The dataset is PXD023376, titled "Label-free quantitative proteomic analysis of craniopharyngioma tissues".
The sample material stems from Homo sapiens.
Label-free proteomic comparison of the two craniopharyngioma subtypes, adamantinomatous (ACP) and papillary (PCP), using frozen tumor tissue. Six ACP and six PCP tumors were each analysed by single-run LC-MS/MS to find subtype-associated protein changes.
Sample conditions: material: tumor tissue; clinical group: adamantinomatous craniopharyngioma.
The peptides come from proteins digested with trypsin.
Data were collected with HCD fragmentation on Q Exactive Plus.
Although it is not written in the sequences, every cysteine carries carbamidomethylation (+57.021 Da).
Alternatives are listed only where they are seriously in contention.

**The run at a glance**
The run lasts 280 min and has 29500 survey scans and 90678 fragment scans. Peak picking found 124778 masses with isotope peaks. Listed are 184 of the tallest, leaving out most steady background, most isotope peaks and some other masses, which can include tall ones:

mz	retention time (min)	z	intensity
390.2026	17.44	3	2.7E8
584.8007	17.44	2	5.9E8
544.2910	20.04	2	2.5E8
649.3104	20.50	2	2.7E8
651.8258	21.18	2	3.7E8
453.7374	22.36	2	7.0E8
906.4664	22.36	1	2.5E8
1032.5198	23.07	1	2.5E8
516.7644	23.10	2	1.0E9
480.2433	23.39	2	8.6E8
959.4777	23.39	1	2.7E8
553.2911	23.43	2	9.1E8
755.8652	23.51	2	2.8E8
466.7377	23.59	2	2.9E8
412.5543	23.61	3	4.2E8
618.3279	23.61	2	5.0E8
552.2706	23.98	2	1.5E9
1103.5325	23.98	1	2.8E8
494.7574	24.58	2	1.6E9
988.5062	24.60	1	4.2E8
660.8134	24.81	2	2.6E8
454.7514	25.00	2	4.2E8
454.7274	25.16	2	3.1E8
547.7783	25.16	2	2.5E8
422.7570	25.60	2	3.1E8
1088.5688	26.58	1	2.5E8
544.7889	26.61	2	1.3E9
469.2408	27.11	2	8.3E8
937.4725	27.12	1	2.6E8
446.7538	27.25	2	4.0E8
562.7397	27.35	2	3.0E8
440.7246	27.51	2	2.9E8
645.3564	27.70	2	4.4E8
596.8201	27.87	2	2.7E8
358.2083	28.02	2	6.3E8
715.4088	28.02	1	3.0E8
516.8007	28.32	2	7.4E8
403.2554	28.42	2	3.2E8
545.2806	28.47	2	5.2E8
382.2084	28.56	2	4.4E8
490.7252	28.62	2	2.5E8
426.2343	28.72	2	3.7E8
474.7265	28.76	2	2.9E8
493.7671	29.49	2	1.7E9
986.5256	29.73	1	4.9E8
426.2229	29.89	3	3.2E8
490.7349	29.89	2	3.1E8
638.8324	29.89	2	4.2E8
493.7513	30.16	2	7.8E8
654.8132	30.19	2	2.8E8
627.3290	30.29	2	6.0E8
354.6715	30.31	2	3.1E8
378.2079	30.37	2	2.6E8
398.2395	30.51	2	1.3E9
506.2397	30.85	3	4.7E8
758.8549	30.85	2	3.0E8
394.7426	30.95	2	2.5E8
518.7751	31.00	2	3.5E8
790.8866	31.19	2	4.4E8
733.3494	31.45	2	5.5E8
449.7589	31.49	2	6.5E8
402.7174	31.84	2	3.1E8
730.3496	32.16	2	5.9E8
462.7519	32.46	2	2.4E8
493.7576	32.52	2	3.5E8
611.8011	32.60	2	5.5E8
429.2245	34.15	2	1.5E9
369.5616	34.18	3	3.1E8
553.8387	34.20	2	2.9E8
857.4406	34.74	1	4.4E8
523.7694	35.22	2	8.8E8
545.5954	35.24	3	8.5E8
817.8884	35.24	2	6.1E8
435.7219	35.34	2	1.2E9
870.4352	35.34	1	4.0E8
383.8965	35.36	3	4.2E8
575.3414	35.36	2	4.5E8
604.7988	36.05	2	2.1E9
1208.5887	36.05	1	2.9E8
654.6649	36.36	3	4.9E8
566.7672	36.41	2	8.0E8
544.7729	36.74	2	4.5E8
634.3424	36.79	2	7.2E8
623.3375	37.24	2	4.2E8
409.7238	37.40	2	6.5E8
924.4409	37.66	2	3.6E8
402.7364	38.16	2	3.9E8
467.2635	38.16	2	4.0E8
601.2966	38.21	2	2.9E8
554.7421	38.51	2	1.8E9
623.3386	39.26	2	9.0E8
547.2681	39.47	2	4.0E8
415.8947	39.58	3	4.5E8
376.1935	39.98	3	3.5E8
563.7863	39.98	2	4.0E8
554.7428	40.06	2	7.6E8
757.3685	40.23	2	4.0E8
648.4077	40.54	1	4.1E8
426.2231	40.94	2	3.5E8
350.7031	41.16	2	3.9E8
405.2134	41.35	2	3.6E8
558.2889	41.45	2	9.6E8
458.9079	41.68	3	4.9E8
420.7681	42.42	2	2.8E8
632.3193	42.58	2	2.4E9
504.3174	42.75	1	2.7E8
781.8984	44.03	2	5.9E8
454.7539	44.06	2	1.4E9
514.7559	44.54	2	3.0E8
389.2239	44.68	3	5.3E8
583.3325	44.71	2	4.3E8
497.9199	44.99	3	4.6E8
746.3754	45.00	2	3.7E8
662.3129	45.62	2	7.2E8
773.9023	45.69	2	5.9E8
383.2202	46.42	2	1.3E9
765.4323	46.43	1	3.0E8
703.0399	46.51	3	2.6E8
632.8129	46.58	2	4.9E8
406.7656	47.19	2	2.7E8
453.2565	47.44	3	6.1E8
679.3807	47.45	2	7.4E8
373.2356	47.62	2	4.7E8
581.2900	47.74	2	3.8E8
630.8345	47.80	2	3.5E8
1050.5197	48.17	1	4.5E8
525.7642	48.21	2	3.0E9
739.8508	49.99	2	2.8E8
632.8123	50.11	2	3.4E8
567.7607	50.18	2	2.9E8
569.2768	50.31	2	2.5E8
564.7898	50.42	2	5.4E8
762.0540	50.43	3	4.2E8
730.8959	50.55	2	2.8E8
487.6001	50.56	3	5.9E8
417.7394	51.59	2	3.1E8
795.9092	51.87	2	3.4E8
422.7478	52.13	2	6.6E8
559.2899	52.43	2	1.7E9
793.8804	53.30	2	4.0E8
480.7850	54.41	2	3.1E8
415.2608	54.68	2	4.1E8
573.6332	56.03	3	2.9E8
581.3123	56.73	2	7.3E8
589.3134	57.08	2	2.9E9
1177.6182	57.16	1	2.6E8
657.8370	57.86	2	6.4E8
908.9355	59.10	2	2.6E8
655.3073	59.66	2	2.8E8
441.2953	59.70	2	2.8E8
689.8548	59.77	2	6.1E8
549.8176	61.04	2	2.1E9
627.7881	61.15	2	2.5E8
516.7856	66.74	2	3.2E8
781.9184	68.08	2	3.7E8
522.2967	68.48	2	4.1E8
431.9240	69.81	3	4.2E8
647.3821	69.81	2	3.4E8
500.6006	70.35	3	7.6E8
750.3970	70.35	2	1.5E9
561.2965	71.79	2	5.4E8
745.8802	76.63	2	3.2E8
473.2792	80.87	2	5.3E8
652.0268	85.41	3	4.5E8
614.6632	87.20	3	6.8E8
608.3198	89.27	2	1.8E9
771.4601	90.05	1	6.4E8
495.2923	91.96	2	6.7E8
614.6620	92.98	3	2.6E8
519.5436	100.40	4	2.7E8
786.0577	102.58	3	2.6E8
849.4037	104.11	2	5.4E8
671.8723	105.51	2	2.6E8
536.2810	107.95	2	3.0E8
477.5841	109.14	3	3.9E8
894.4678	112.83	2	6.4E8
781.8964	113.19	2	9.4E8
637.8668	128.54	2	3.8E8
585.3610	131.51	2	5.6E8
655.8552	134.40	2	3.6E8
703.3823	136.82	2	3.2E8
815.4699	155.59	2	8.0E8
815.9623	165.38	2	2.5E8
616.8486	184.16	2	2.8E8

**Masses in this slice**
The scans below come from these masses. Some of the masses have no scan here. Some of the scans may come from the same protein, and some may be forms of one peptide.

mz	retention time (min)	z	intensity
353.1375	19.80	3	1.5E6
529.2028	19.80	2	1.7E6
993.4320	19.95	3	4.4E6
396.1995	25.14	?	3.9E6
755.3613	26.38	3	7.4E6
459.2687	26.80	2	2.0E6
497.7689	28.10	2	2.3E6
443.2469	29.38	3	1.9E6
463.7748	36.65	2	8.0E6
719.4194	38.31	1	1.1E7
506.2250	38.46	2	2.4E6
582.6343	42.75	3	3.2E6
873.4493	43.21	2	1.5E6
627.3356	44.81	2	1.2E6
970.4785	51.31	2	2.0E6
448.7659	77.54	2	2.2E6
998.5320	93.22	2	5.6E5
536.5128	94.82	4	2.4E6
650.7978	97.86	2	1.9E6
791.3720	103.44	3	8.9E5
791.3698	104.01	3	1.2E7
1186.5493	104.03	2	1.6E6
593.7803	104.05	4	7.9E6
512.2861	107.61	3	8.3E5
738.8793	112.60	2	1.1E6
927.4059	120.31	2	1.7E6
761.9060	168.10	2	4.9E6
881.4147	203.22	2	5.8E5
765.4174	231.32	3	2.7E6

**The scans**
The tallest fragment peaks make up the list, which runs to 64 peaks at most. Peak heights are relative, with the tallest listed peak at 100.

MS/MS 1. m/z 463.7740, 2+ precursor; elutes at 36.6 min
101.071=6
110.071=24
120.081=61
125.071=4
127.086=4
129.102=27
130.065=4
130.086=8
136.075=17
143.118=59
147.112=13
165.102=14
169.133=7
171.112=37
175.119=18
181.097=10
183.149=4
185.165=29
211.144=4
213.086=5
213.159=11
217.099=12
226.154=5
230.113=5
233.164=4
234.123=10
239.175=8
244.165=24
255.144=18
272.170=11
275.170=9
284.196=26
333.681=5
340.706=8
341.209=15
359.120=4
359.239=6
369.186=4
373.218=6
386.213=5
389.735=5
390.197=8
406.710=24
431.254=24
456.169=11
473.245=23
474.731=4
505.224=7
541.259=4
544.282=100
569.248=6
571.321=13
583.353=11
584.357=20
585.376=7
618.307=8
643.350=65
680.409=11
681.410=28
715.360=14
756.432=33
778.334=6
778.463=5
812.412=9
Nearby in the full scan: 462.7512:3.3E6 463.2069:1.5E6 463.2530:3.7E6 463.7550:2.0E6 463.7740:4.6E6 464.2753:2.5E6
Call: GILVASNPR
How sure: almost certain, 99%
Alternatives: none found
Fragment assignments:
a2+ 143.118
b2+ 171.112
y1+ 175.119
internal LV-CO 185.165
internal LV 213.159
y2-NH3+ 255.144
y2+ 272.170
b3+ 284.196
y3-NH3+ 369.186
y3+ 386.213
y4+ 473.245
y5+ 544.282
y6+ 643.350
y7+ 756.432

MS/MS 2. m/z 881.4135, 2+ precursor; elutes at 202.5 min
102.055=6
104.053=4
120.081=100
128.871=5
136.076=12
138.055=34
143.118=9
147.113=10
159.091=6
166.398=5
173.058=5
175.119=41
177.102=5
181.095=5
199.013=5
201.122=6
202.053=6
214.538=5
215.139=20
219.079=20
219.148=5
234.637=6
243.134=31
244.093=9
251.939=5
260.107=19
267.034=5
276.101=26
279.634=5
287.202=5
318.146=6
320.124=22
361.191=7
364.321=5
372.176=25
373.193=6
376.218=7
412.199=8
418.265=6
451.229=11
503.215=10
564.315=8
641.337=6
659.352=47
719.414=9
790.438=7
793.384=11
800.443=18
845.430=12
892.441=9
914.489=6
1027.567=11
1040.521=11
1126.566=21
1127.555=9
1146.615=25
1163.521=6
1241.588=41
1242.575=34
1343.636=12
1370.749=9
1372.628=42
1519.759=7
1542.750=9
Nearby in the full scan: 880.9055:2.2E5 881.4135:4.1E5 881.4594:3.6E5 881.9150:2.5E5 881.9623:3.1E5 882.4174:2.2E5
Call: GDFVTSFYWPWQTK
How sure: highly likely, 90%
Alternatives: none found
Fragment assignments:
immonium F 120.081
immonium Y 136.076
y1+ 147.113
immonium W 159.091
b2+ 173.058
b3+ 320.124
y3+ 376.218
internal PWQ 412.199
y5-H2O+ 641.337
y5+ 659.352
y6+ 845.430
y10+ 1343.636
Likely interfering peptide: LEEMINELAVAMTAVK (2+, m/z 881.46): b2+ 243.134, b3+ 372.176, y4+ 418.265, b4+ 503.215, y7+ 719.414, y11+ 1146.615

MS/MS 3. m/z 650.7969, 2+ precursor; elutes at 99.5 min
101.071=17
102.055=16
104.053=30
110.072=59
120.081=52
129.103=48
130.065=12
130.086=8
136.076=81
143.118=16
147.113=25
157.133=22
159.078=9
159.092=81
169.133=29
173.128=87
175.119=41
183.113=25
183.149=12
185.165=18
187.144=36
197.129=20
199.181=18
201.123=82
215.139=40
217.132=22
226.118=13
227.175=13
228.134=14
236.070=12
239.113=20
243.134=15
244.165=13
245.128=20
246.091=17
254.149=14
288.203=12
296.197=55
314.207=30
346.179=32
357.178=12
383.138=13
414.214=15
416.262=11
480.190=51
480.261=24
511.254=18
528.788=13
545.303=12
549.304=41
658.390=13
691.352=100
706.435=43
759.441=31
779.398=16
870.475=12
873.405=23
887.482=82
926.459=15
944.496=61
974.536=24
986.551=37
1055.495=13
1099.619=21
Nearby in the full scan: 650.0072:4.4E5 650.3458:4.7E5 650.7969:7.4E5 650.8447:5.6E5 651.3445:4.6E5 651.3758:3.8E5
Call: MNEFLENFEK
How sure: highly likely, 90%
Alternatives: none found
Fragment assignments:
immonium E 102.055
immonium M 104.053
immonium F 120.081
y1-H2O+ 129.103
y1-NH3+ 130.086
y1+ 147.113
b2+ 246.091
y6+ 779.398
y7+ 926.459
y8+ 1055.495

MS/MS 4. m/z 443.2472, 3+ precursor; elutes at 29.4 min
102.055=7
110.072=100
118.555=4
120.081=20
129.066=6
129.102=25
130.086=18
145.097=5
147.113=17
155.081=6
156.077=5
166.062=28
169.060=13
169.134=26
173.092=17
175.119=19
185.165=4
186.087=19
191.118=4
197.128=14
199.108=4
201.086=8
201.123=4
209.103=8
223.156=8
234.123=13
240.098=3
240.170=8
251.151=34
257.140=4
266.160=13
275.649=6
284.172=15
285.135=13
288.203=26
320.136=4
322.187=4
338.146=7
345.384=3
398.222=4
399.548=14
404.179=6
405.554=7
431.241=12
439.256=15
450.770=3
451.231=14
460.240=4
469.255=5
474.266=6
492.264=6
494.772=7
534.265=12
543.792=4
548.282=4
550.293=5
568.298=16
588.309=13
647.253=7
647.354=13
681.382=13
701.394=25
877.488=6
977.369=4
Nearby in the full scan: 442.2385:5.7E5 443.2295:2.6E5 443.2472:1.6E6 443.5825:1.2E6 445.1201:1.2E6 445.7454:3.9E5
Call: IHAEPVIHFHK
How sure: almost certain, 99%
Alternatives: none found
Fragment assignments:
immonium E 102.055
immonium H 110.072
immonium F 120.081
y1-H2O+ 129.102
y1-NH3+ 130.086
y1+ 147.113
internal PV-CO 169.134
internal AE-CO 173.092
internal PV 197.128
internal AE 201.086
internal HA 209.103
a2+ 223.156
b2+ 251.151
internal HF-CO 257.140
y2-H2O+ 266.160
y2+ 284.172
internal HF 285.135
internal HAE-H2O 320.136
b3+ 322.187
internal HAE 338.146
y10+++ 405.554
y3+ 431.241
y7++ 439.256
b4+ 451.231
y8-H2O++ 494.772
b5+ 548.282
y4+ 568.298
b6+ 647.354
y5+ 681.382

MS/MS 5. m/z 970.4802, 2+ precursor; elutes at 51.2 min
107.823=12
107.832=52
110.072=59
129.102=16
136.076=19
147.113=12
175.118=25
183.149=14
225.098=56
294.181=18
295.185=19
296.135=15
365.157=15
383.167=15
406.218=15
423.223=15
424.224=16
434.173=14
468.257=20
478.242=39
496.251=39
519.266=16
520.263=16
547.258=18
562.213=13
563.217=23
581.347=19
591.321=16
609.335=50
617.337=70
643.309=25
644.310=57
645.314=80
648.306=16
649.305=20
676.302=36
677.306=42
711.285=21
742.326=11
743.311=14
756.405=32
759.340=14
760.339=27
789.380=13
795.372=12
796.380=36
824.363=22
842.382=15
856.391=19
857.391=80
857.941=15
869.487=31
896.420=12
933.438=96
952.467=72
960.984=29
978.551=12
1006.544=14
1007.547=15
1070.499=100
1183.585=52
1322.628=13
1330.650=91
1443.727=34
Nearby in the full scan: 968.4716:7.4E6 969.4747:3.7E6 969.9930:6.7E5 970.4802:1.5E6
Call: HSASLIFLHGSGDSGQGLR at M+1
How sure: highly likely, 90%
Alternatives: none found
Fragment assignments:
immonium H 110.072
y1+ 175.118
b2+ 225.098
b3+ 296.135
b4-H2O+ 365.157
b4+ 383.167
a5+ 468.257
b5-H2O+ 478.242
b5+ 496.251
b6-H2O+ 591.321
b6+ 609.335
y6+ 617.337
b7+ 756.405
y8+ 789.380
y17++ 857.941
b8+ 869.487
y10+ 933.438
precursor-H2O++ 960.984
a9+ 978.551
b9+ 1006.544
b9+ iso1 1007.547
y11+ 1070.499
y12+ 1183.585
y13+ 1330.650
y14+ 1443.727

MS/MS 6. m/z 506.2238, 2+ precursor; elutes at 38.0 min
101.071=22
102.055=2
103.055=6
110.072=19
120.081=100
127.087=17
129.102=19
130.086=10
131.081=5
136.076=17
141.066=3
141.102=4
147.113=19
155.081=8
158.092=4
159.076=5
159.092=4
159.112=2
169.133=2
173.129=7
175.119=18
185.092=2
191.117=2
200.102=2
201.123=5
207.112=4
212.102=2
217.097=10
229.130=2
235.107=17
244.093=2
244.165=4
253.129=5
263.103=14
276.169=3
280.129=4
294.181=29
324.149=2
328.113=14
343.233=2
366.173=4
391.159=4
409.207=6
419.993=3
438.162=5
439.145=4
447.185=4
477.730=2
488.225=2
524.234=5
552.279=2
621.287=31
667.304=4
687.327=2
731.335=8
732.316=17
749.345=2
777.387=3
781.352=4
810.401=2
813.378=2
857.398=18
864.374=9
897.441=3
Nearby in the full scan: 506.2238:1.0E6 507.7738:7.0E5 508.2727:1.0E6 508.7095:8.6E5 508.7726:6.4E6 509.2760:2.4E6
Call: FDQPDDFK
How sure: almost certain, 99%
Alternatives: none found
Fragment assignments:
immonium Q 101.071
immonium F 120.081
y1-H2O+ 129.102
y1-NH3+ 130.086
y1+ 147.113
a2+ 235.107
internal DQ 244.093
b2+ 263.103
y2-H2O+ 276.169
y2+ 294.181
internal PDD 328.113
y6-H2O++ 366.173
b3+ 391.159
y3+ 409.207
y4+ 524.234
y5+ 621.287
y6-H2O+ 731.335
y6-NH3+ 732.316
y6+ 749.345
y7+ 864.374

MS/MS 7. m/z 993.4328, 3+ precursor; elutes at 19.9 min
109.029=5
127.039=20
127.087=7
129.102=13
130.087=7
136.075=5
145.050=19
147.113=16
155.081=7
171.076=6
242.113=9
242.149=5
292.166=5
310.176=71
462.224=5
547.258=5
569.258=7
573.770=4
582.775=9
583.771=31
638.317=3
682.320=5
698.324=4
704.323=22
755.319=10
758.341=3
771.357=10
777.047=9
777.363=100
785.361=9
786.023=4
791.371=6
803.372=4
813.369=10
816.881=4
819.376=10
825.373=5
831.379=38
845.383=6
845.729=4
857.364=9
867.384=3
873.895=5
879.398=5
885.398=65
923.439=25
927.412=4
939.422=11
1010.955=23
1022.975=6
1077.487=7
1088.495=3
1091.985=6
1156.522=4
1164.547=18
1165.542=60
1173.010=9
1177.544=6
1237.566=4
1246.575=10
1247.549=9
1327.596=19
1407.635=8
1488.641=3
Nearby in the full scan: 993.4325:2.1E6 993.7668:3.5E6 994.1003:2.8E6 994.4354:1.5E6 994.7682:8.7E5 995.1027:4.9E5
Call: EFDFLVTAEDGEGAGEARSSGDGTEWDK at M+3
How sure: less likely, 30%
Alternatives: MDFDQDYEEFCKQTNDLHNELRK at M+3 (less likely, 5%); something unlisted (more likely than not, 65%)
More than one sequence is compatible with the scan.
Fragment assignments (first sequence):
y1-H2O+ 129.102
y1-NH3+ 130.087
y1+ 147.113
y17-H2O++ 867.384
b8+ 923.439
b18-NH3++ 939.422
y11+ 1237.566

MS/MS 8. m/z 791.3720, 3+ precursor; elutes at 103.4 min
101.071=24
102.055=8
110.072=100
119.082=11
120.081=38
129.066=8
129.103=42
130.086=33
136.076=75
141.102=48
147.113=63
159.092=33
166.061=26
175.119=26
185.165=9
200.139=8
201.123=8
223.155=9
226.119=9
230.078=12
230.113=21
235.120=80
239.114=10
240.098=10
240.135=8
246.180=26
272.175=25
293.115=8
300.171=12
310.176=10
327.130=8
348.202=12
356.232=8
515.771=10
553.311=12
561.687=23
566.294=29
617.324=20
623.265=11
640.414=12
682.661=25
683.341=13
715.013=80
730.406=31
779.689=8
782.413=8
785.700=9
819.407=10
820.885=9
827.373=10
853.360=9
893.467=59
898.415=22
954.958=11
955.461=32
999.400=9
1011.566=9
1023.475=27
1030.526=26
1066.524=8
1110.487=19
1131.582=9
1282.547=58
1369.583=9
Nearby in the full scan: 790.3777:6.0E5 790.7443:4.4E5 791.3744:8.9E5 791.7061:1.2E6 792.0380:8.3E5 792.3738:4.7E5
Call: NDPHLCDFIETHYLNEQVK
How sure: almost certain, 99%
Alternatives: none found
Fragment assignments:
immonium Q 101.071
immonium E 102.055
immonium H 110.072
immonium F 120.081
y1-H2O+ 129.103
y1-NH3+ 130.086
immonium Y 136.076
y1+ 147.113
b2+ 230.078
internal PH 235.120
internal TH 239.114
y2+ 246.180
b3+ 327.130
internal PHL 348.202
y3-H2O+ 356.232
y8++ 515.771
y9++ 566.294
y5+ 617.324
y16+++ 682.661
y17+++ 715.013
y6+ 730.406
precursor-NH3+++ 785.700
y7+ 893.467
y14++ 898.415
y15++ 954.958
b8+ 999.400
y16++ 1023.475
y8+ 1030.526
y9+ 1131.582

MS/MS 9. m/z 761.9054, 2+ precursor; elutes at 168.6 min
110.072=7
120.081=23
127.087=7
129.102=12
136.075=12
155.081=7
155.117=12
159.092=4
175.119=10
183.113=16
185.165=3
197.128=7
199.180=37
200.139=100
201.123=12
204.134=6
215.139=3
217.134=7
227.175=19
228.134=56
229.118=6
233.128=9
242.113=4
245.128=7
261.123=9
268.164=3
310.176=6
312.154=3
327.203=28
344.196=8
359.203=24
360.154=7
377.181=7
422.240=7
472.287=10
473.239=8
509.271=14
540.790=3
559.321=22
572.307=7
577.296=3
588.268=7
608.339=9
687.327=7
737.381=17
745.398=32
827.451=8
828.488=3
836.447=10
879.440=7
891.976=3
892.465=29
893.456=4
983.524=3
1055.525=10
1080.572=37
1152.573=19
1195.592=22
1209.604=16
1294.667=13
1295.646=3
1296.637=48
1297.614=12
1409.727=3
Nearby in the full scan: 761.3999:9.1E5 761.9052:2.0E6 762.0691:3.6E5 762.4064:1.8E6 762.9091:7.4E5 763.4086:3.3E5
Call: LLSGPYFWSLPSR
How sure: almost certain, 99%
Alternatives: none found
Fragment assignments:
immonium F 120.081
immonium Y 136.075
immonium W 159.092
y1+ 175.119
a2+ 199.180
b2+ 227.175
internal SGP 242.113
y2-NH3+ 245.128
y3+ 359.203
y4+ 472.287
y5+ 559.321
y6+ 745.398
y7+ 892.465
y8+ 1055.525
y9+ 1152.573
y10+ 1209.604
y11+ 1296.637
y12+ 1409.727

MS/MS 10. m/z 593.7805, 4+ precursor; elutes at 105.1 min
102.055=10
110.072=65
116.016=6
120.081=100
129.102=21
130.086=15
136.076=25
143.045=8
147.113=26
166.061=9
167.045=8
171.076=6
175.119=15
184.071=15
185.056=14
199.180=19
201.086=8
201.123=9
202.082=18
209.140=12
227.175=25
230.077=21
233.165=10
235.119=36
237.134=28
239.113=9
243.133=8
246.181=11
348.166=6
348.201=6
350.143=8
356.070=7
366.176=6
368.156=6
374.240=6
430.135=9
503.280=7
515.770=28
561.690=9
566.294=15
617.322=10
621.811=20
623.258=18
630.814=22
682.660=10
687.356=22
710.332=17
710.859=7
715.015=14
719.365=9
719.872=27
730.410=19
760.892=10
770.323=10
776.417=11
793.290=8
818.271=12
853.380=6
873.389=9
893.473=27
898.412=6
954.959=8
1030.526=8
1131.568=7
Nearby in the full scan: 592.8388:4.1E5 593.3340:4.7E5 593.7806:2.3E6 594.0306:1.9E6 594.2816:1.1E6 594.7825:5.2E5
Same neutral mass as scan 8, in a different charge state, but 2 min later. Recurring here: scan 8's y8+, y8++, y9+, y9++, y14++, y15++, y16+++ and y17+++.
Call: NDPHLCDFIETHYLNEQVK
How sure: almost certain, 99%
Alternatives: none found
Fragment assignments:
immonium E 102.055
immonium H 110.072
immonium F 120.081
y1-H2O+ 129.102
y1-NH3+ 130.086
immonium Y 136.076
y1+ 147.113
a2+ 202.082
b2+ 230.077
internal PH 235.119
internal TH 239.113
internal IE 243.133
y2+ 246.181
internal PHL 348.201
internal DPH 350.143
internal ETH 368.156
y3+ 374.240
y4+ 503.280
y8++ 515.770
y9++ 566.294
y5+ 617.322
y10-H2O++ 621.811
internal PHLCD 623.258
y10++ 630.814
y16+++ 682.660
y11++ 687.356
y17+++ 715.015
y6+ 730.410
y12++ 760.892
internal PHLCDF 770.323
y7+ 893.473
y14++ 898.412
y15++ 954.959
y8+ 1030.526
y9+ 1131.568

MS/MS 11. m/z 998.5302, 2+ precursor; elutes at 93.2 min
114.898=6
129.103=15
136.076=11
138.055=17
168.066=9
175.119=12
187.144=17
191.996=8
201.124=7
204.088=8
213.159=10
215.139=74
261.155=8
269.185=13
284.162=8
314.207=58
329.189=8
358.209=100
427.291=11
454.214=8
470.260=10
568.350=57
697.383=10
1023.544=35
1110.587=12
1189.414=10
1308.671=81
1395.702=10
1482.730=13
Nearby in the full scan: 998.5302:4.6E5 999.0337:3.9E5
Call: TLVLSSSPTSPTQEPLPGGK
How sure: almost certain, 99%
Alternatives: none found
Fragment assignments:
y1-H2O+ 129.103
a2+ 187.144
internal LS 201.124
internal LV 213.159
b2+ 215.139
y3+ 261.155
b3+ 314.207
y4+ 358.209
b4+ 427.291
y6+ 568.350
y7+ 697.383
y10+ 1023.544
y11+ 1110.587
y13+ 1308.671
y14+ 1395.702
y15+ 1482.730

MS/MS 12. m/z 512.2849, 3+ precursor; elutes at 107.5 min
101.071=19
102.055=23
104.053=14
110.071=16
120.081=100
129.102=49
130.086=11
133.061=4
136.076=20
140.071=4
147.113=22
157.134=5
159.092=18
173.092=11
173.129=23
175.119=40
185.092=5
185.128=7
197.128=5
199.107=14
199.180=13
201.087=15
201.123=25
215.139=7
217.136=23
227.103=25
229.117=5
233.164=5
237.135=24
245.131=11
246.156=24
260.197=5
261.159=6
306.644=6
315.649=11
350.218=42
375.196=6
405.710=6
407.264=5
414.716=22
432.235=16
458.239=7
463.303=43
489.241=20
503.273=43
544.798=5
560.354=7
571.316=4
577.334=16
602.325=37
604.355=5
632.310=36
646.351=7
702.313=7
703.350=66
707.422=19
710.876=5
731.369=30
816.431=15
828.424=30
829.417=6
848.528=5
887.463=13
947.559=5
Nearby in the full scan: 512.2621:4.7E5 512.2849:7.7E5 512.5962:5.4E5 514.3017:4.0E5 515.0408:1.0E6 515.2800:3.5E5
Call: VHILPFPEINEAR
How sure: almost certain, 99%
Alternatives: none found
Fragment assignments:
immonium E 102.055
immonium H 110.071
immonium F 120.081
internal EA-CO 173.092
y1+ 175.119
internal PE-CO 199.107
internal EA 201.087
internal PF-CO 217.136
internal PE 227.103
b2+ 237.135
internal PF 245.131
y2+ 246.156
b3+ 350.218
y3+ 375.196
y7-H2O++ 405.710
y7++ 414.716
b4+ 463.303
y4+ 489.241
b5+ 560.354
y5+ 602.325
b6+ 707.422
y6+ 731.369
y7+ 828.424

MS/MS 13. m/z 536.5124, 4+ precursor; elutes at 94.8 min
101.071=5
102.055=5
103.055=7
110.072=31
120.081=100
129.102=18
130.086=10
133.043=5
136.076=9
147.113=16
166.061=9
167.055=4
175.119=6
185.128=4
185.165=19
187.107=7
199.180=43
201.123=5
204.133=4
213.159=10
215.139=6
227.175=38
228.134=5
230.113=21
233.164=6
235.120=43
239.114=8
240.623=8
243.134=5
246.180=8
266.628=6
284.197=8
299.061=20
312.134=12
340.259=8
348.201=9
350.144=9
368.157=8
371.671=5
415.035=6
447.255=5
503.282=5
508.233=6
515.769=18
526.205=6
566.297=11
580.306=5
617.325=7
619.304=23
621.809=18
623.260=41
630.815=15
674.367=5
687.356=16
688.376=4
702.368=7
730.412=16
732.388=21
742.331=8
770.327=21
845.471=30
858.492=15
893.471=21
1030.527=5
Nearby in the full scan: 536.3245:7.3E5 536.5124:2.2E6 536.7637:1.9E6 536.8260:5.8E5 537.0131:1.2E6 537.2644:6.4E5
Against scan 10, the neutral mass is about 229.07 Da lighter. Shared peaks include that scan's y5+, y6+, y7+, y8+, y8++, y9++, y10++ and y11++.
Call: PHLCDFIETHYLNEQVK
How sure: almost certain, 99%
Alternatives: none found
Fragment assignments:
immonium Q 101.071
immonium E 102.055
immonium H 110.072
immonium F 120.081
y1-H2O+ 129.102
y1-NH3+ 130.086
immonium C(cam) 133.043
immonium Y 136.076
y1+ 147.113
internal IE-CO 215.139
internal LN 228.134
b2+ 235.120
internal TH 239.114
internal IE 243.134
y2+ 246.180
b5++ 312.134
b3+ 348.201
internal ETH-H2O 350.144
internal ETH 368.157
y4+ 503.282
b4+ 508.233
y8++ 515.769
internal HLCD 526.205
y9++ 566.297
y5+ 617.325
y10-H2O++ 621.809
b5+ 623.260
y10++ 630.815
y11++ 687.356
y6+ 730.412
a6+ 742.331
b6+ 770.327
y7+ 893.471
y8+ 1030.527

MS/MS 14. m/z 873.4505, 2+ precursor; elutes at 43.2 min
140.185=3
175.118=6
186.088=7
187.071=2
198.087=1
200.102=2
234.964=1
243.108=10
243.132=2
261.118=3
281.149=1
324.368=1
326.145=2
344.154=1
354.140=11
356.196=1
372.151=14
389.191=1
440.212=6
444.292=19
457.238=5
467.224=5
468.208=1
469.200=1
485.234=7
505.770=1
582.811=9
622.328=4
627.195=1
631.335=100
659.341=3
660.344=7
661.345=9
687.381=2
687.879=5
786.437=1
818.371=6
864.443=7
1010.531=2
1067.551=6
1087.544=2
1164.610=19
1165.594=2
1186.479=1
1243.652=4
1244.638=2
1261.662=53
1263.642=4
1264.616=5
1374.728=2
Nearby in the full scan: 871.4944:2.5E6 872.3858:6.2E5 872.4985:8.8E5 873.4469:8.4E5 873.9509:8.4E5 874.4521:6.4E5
Call: EGGQLPPGHSVQDGVLR
How sure: almost certain, 99%
Alternatives: none found
Fragment assignments:
y1+ 175.118
internal GQ 186.088
b2+ 187.071
internal GGQ 243.108
a4+ 344.154
b4-H2O+ 354.140
b4+ 372.151
internal PPGH 389.191
y4+ 444.292
a5+ 457.238
b5-H2O+ 467.224
b5-NH3+ 468.208
b5+ 485.234
y9++ 505.770
y11++ 582.811
y12-H2O++ 622.328
y12++ 631.335
y6+ 687.381
y13++ 687.879
y7+ 786.437
precursor-H2O++ 864.443
y9+ 1010.531
y10+ 1067.551
y11+ 1164.610
y12-H2O+ 1243.652
y12-NH3+ 1244.638
y12+ 1261.662
y13+ 1374.728

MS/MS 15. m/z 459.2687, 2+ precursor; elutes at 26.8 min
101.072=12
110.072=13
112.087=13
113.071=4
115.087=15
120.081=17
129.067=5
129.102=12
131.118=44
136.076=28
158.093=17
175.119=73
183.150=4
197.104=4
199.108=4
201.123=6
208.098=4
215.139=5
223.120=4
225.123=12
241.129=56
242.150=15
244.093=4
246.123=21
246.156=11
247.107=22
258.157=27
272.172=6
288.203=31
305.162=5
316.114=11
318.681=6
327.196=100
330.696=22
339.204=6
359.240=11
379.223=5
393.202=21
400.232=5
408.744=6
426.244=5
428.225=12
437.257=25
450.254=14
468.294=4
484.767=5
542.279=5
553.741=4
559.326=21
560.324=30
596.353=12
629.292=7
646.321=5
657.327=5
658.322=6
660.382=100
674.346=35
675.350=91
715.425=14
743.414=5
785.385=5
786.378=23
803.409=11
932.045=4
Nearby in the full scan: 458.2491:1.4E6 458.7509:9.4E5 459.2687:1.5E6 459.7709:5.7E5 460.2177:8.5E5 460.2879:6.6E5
Call: TRPLQFR
How sure: highly likely, 95%
Alternatives: none found
Fragment assignments:
immonium Q 101.072
immonium R-NH3 112.087
immonium F 120.081
y1-NH3+ 158.093
y1+ 175.119
b2-NH3+ 241.129
b2+ 258.157
y2-NH3+ 305.162
y5++ 330.696
internal PLQ 339.204
y6-NH3++ 400.232
y6++ 408.744
y3+ 450.254
b4+ 468.294
b5+ 596.353
y5+ 660.382
a6+ 715.425
b6+ 743.414

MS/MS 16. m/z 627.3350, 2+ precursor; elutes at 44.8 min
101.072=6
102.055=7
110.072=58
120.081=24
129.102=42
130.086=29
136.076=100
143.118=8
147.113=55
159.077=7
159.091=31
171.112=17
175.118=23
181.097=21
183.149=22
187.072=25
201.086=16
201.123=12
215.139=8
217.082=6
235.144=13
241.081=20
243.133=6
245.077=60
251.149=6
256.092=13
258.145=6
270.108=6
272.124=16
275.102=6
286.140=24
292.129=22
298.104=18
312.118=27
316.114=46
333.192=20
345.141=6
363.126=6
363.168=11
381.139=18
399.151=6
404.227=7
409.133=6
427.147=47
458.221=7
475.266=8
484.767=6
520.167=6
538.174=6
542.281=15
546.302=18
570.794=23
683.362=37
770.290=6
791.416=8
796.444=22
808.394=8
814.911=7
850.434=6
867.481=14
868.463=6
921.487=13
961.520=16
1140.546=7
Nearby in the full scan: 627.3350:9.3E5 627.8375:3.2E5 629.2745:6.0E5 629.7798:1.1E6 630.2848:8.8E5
Call: LGDTALHAAAWK
How sure: almost certain, 99%
Alternatives: none found
Fragment assignments:
immonium H 110.072
y1-H2O+ 129.102
y1-NH3+ 130.086
a2+ 143.118
y1+ 147.113
immonium W 159.091
b2+ 171.112
a3+ 258.145
b3+ 286.140
y2+ 333.192
internal GDTA 345.141
y3+ 404.227
b5+ 458.221
y4+ 475.266
y9++ 484.767
y10++ 542.281
y5+ 546.302
y11++ 570.794
y6+ 683.362
y7+ 796.444
b9+ 850.434
y8+ 867.481
b10+ 921.487

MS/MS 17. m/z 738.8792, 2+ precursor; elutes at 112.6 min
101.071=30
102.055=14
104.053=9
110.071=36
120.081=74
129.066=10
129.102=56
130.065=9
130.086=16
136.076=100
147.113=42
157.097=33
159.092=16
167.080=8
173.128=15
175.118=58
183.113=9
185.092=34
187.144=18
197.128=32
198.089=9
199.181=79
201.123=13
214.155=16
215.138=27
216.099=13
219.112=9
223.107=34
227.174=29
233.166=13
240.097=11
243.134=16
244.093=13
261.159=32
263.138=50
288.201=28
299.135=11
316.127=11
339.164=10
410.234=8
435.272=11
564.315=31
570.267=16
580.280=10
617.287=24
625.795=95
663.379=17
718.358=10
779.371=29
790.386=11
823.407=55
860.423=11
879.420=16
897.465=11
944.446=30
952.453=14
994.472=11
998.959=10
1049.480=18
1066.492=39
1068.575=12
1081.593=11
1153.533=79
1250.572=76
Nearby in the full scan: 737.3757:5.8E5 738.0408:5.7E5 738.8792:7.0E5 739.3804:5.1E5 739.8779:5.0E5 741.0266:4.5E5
Call: LLPSNECVELFR
How sure: almost certain, 99%
Alternatives: none found
Fragment assignments:
immonium E 102.055
immonium F 120.081
internal PS-CO 157.097
internal PS-H2O 167.080
y1+ 175.118
internal PS 185.092
a2+ 199.181
internal EL-CO 215.138
internal NE-CO 216.099
b2+ 227.174
internal LF-CO 233.166
internal EL 243.134
internal NE 244.093
internal LF 261.159
internal PSN 299.135
y3+ 435.272
y4+ 564.315
y10-NH3++ 617.287
y10++ 625.795
y5+ 663.379
y6+ 823.407
y7+ 952.453
y8-NH3+ 1049.480
y8+ 1066.492
y9+ 1153.533
y10+ 1250.572

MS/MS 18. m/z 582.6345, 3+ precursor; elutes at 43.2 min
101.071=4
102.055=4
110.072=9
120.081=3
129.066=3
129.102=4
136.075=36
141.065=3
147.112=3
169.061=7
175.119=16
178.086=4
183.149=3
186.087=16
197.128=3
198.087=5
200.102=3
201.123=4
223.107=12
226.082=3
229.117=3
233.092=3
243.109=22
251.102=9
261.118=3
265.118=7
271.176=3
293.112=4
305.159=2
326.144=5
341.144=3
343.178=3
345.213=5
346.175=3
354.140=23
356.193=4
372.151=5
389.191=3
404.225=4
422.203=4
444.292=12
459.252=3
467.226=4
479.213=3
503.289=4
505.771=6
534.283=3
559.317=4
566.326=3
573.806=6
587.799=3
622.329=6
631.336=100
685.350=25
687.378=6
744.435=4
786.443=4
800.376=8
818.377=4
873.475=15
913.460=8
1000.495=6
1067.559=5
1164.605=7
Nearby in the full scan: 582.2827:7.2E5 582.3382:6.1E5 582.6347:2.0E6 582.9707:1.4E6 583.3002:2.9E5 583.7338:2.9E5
Same neutral mass as scan 14, at another charge and at about the same time. Recurring here: scan 14's y1+, y4+, y6+, y7+, y9++, y10+, y11+ and y12++.
Call: EGGQLPPGHSVQDGVLR
How sure: almost certain, 99%
Alternatives: none found
Fragment assignments:
immonium Q 101.071
a1+ 102.055
immonium H 110.072
b2-H2O+ 169.061
y1+ 175.119
internal GQ 186.087
b3-H2O+ 226.082
internal GGQ 243.109
y2-NH3+ 271.176
b4-H2O+ 354.140
internal GGQL 356.193
b4+ 372.151
internal PPGH 389.191
y4+ 444.292
b5-H2O+ 467.226
y9++ 505.771
y10++ 534.283
y5+ 559.317
y11-H2O++ 573.806
y12-H2O++ 622.329
y12++ 631.336
y6+ 687.378
y7+ 786.443
y8+ 873.475
y10+ 1067.559
y11+ 1164.605

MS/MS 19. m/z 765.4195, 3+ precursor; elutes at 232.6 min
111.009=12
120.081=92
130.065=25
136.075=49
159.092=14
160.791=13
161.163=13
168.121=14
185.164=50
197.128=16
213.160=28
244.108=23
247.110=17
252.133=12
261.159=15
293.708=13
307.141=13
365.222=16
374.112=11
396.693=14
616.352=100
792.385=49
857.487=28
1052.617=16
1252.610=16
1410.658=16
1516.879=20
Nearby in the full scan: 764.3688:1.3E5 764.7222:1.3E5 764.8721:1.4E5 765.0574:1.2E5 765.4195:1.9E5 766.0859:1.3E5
Call: VLVDVATFPVYTMGAIPIVCK at M+1
How sure: more likely than not, 80%
Alternatives: something unlisted (less likely, 20%)
Fragment assignments:
immonium F 120.081
immonium Y 136.075
a2+ 185.164
internal PV 197.128
b2+ 213.160
y2+ 307.141
y6++ 365.222
y5+ 616.352
y8+ 857.487

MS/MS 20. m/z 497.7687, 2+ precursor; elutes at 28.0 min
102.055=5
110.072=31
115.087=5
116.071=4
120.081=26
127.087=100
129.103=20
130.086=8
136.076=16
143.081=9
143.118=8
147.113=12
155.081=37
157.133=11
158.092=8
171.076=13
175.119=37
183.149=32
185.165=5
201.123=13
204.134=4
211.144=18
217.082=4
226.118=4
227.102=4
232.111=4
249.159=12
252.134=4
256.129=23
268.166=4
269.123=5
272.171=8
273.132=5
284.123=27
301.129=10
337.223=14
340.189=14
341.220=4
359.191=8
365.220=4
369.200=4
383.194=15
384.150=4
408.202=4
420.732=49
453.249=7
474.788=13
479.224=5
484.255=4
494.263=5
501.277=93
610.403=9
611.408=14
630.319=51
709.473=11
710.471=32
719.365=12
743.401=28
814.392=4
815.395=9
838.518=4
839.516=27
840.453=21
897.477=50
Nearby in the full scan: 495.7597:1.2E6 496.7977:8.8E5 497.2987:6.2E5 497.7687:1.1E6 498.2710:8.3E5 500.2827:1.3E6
Call: PGPLEPTQR
How sure: almost certain, 99%
Alternatives: none found
Fragment assignments:
immonium E 102.055
a2+ 127.087
b2+ 155.081
y1-NH3+ 158.092
y1+ 175.119
internal PL-CO 183.149
internal PL 211.144
internal EP 227.102
b3+ 252.134
internal GPL 268.166
a4+ 337.223
b4+ 365.220
y7++ 420.732
y4-NH3+ 484.255
b5+ 494.263
y4+ 501.277
y5+ 630.319
y6+ 743.401
y7+ 840.453
y8+ 897.477

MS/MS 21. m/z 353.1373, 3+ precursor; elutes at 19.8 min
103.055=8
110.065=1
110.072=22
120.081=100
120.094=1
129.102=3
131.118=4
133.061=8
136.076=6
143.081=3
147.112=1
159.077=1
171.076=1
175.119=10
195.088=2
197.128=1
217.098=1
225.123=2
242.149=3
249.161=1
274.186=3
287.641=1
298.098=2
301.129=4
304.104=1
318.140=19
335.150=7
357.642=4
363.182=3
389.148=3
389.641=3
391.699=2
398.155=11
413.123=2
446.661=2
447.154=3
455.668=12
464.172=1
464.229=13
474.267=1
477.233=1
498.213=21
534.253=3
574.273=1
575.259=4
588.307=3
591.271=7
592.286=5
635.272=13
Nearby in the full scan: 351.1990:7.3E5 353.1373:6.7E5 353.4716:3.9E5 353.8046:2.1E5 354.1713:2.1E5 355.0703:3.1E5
Call: FDCHYCR
How sure: almost certain, 99%
Alternatives: none found
Fragment assignments:
immonium H 110.072
immonium F 120.081
immonium Y 136.076
y1+ 175.119
internal CH 298.098
internal HY 301.129
y4++ 318.140
y2+ 335.150
y5-NH3++ 389.641
y5++ 398.155
internal DCH 413.123
y6-H2O++ 446.661
y6-NH3++ 447.154
y6++ 455.668
y3+ 498.213
y4+ 635.272

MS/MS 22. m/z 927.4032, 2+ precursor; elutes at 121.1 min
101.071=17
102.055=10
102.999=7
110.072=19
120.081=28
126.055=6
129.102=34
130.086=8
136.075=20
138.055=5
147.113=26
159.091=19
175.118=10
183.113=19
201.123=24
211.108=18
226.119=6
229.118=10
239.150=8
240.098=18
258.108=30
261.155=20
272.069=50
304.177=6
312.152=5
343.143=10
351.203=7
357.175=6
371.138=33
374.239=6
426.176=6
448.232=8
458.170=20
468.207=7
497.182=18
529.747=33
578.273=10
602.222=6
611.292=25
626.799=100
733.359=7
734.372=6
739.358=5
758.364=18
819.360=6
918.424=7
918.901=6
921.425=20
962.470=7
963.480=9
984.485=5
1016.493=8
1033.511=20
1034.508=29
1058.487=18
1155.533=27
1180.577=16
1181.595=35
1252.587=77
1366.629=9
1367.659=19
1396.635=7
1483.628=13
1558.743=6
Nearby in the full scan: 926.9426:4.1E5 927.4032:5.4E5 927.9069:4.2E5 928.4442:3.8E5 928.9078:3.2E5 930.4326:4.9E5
Call: CQ(-nh3)VSGSPPHYFYWSR
How sure: more likely than not, 75%
Alternatives: something unlisted (less likely, 25%)
Fragment assignments:
immonium H 110.072
immonium F 120.081
immonium Y 136.075
immonium W 159.091
y1+ 175.118
internal Q(-nh3)V-CO 183.113
internal Q(-nh3)V 211.108
b2+ 272.069
a3+ 343.143
b3+ 371.138
y3+ 448.232
b4+ 458.170
b5-H2O+ 497.182
y7++ 529.747
y8++ 578.273
b6+ 602.222
y4+ 611.292
y9++ 626.799
y5+ 758.364
precursor-NH3++ 918.901
y6+ 921.425
y7+ 1058.487
y8+ 1155.533
y9+ 1252.587
y11+ 1396.635

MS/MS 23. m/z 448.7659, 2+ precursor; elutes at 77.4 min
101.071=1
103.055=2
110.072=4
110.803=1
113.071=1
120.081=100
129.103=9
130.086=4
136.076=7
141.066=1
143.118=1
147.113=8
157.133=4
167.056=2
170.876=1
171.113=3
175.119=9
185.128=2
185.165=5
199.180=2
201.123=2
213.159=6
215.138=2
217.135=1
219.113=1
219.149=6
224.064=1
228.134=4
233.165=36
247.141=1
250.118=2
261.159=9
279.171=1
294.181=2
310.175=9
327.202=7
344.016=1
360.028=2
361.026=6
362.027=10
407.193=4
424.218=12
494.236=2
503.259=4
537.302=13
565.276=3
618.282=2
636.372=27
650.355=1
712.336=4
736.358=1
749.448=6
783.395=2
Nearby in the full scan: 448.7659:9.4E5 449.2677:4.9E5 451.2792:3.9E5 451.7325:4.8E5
Call: FLVLNYK
How sure: almost certain, 99%
Alternatives: none found
Fragment assignments:
immonium F 120.081
y1-H2O+ 129.103
y1-NH3+ 130.086
immonium Y 136.076
y1+ 147.113
internal LV-CO 185.165
internal LV 213.159
internal LN 228.134
a2+ 233.165
b2+ 261.159
y2+ 310.175
internal VLN 327.202
y3-NH3+ 407.193
y3+ 424.218
y4+ 537.302
y5+ 636.372
y6+ 749.448

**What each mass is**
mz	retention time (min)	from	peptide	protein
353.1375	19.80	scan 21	FDCHYCR	FHL1 (or a close relative)
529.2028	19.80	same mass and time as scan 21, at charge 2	FDCHYCR	FHL1 (or a close relative)
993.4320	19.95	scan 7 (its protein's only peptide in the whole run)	EFDFLVTAEDGEGAGEARSSGDGTEWDK at M+3 (only a guess)	STRN3, if the peptide is right (rests on one peptide)
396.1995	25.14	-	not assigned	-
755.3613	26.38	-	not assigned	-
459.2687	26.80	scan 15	TRPLQFR	ALDH3A1
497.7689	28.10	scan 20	PGPLEPTQR	IRF9
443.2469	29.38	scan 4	IHAEPVIHFHK	SBF2
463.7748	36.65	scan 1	GILVASNPR	IRF9
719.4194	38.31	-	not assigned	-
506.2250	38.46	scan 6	FDQPDDFK	HSPG2
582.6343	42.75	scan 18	EGGQLPPGHSVQDGVLR	HSPG2
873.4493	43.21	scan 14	EGGQLPPGHSVQDGVLR	HSPG2
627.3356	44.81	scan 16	LGDTALHAAAWK	OSTF1
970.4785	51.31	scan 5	HSASLIFLHGSGDSGQGLR at M+1	LYPLAL1
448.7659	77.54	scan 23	FLVLNYK	PTGR2
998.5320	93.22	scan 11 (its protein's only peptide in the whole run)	TLVLSSSPTSPTQEPLPGGK	RAB3IP (rests on one peptide)
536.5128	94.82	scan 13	PHLCDFIETHYLNEQVK	FTH1
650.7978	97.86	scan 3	MNEFLENFEK	NIPSNAP3A
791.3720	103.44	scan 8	NDPHLCDFIETHYLNEQVK	FTH1
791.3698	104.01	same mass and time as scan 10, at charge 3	NDPHLCDFIETHYLNEQVK	FTH1
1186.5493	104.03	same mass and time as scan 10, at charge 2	NDPHLCDFIETHYLNEQVK	FTH1
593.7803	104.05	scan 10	NDPHLCDFIETHYLNEQVK	FTH1
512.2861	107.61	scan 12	VHILPFPEINEAR	SBF2
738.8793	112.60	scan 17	LLPSNECVELFR	IRF9
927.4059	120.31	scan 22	CQ(-nh3)VSGSPPHYFYWSR (uncertain)	HSPG2, if the peptide is right
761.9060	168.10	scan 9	LLSGPYFWSLPSR	HSPG2
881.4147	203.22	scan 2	GDFVTSFYWPWQTK	PTGR2
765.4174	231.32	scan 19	VLVDVATFPVYTMGAIPIVCK at M+1 (uncertain)	ENDOD1, if the peptide is right

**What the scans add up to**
- Scans 1, 17 and 20: 3 peptides of Interferon regulatory factor 9 (IRF9, Q00978). These scans cover residues 262-270, 278-286 and 313-324 of its 393 residues.
- Scans 2 and 23: 2 peptides of Prostaglandin reductase 2 (PTGR2, Q8N8N7). These scans cover residues 93-106 and 287-293 of its 351 residues.
- Scans 4 and 12: 2 peptides of Myotubularin-related protein 13 (SBF2, Q86WG5). These scans cover residues 379-389 and 488-500 of its 1849 residues.
- Scans 6, 9, 14 and 18: 3 peptides of Basement membrane-specific heparan sulfate proteoglycan core protein (HSPG2, P98160). These scans cover residues 544-551, 984-996 and 3436-3452 of its 4391 residues. Scan 22 may belong here too.
- Scans 8, 10 and 13: 2 peptides of Ferritin heavy chain (FTH1, P02794). These scans cover residues 126-144 of its 183 residues.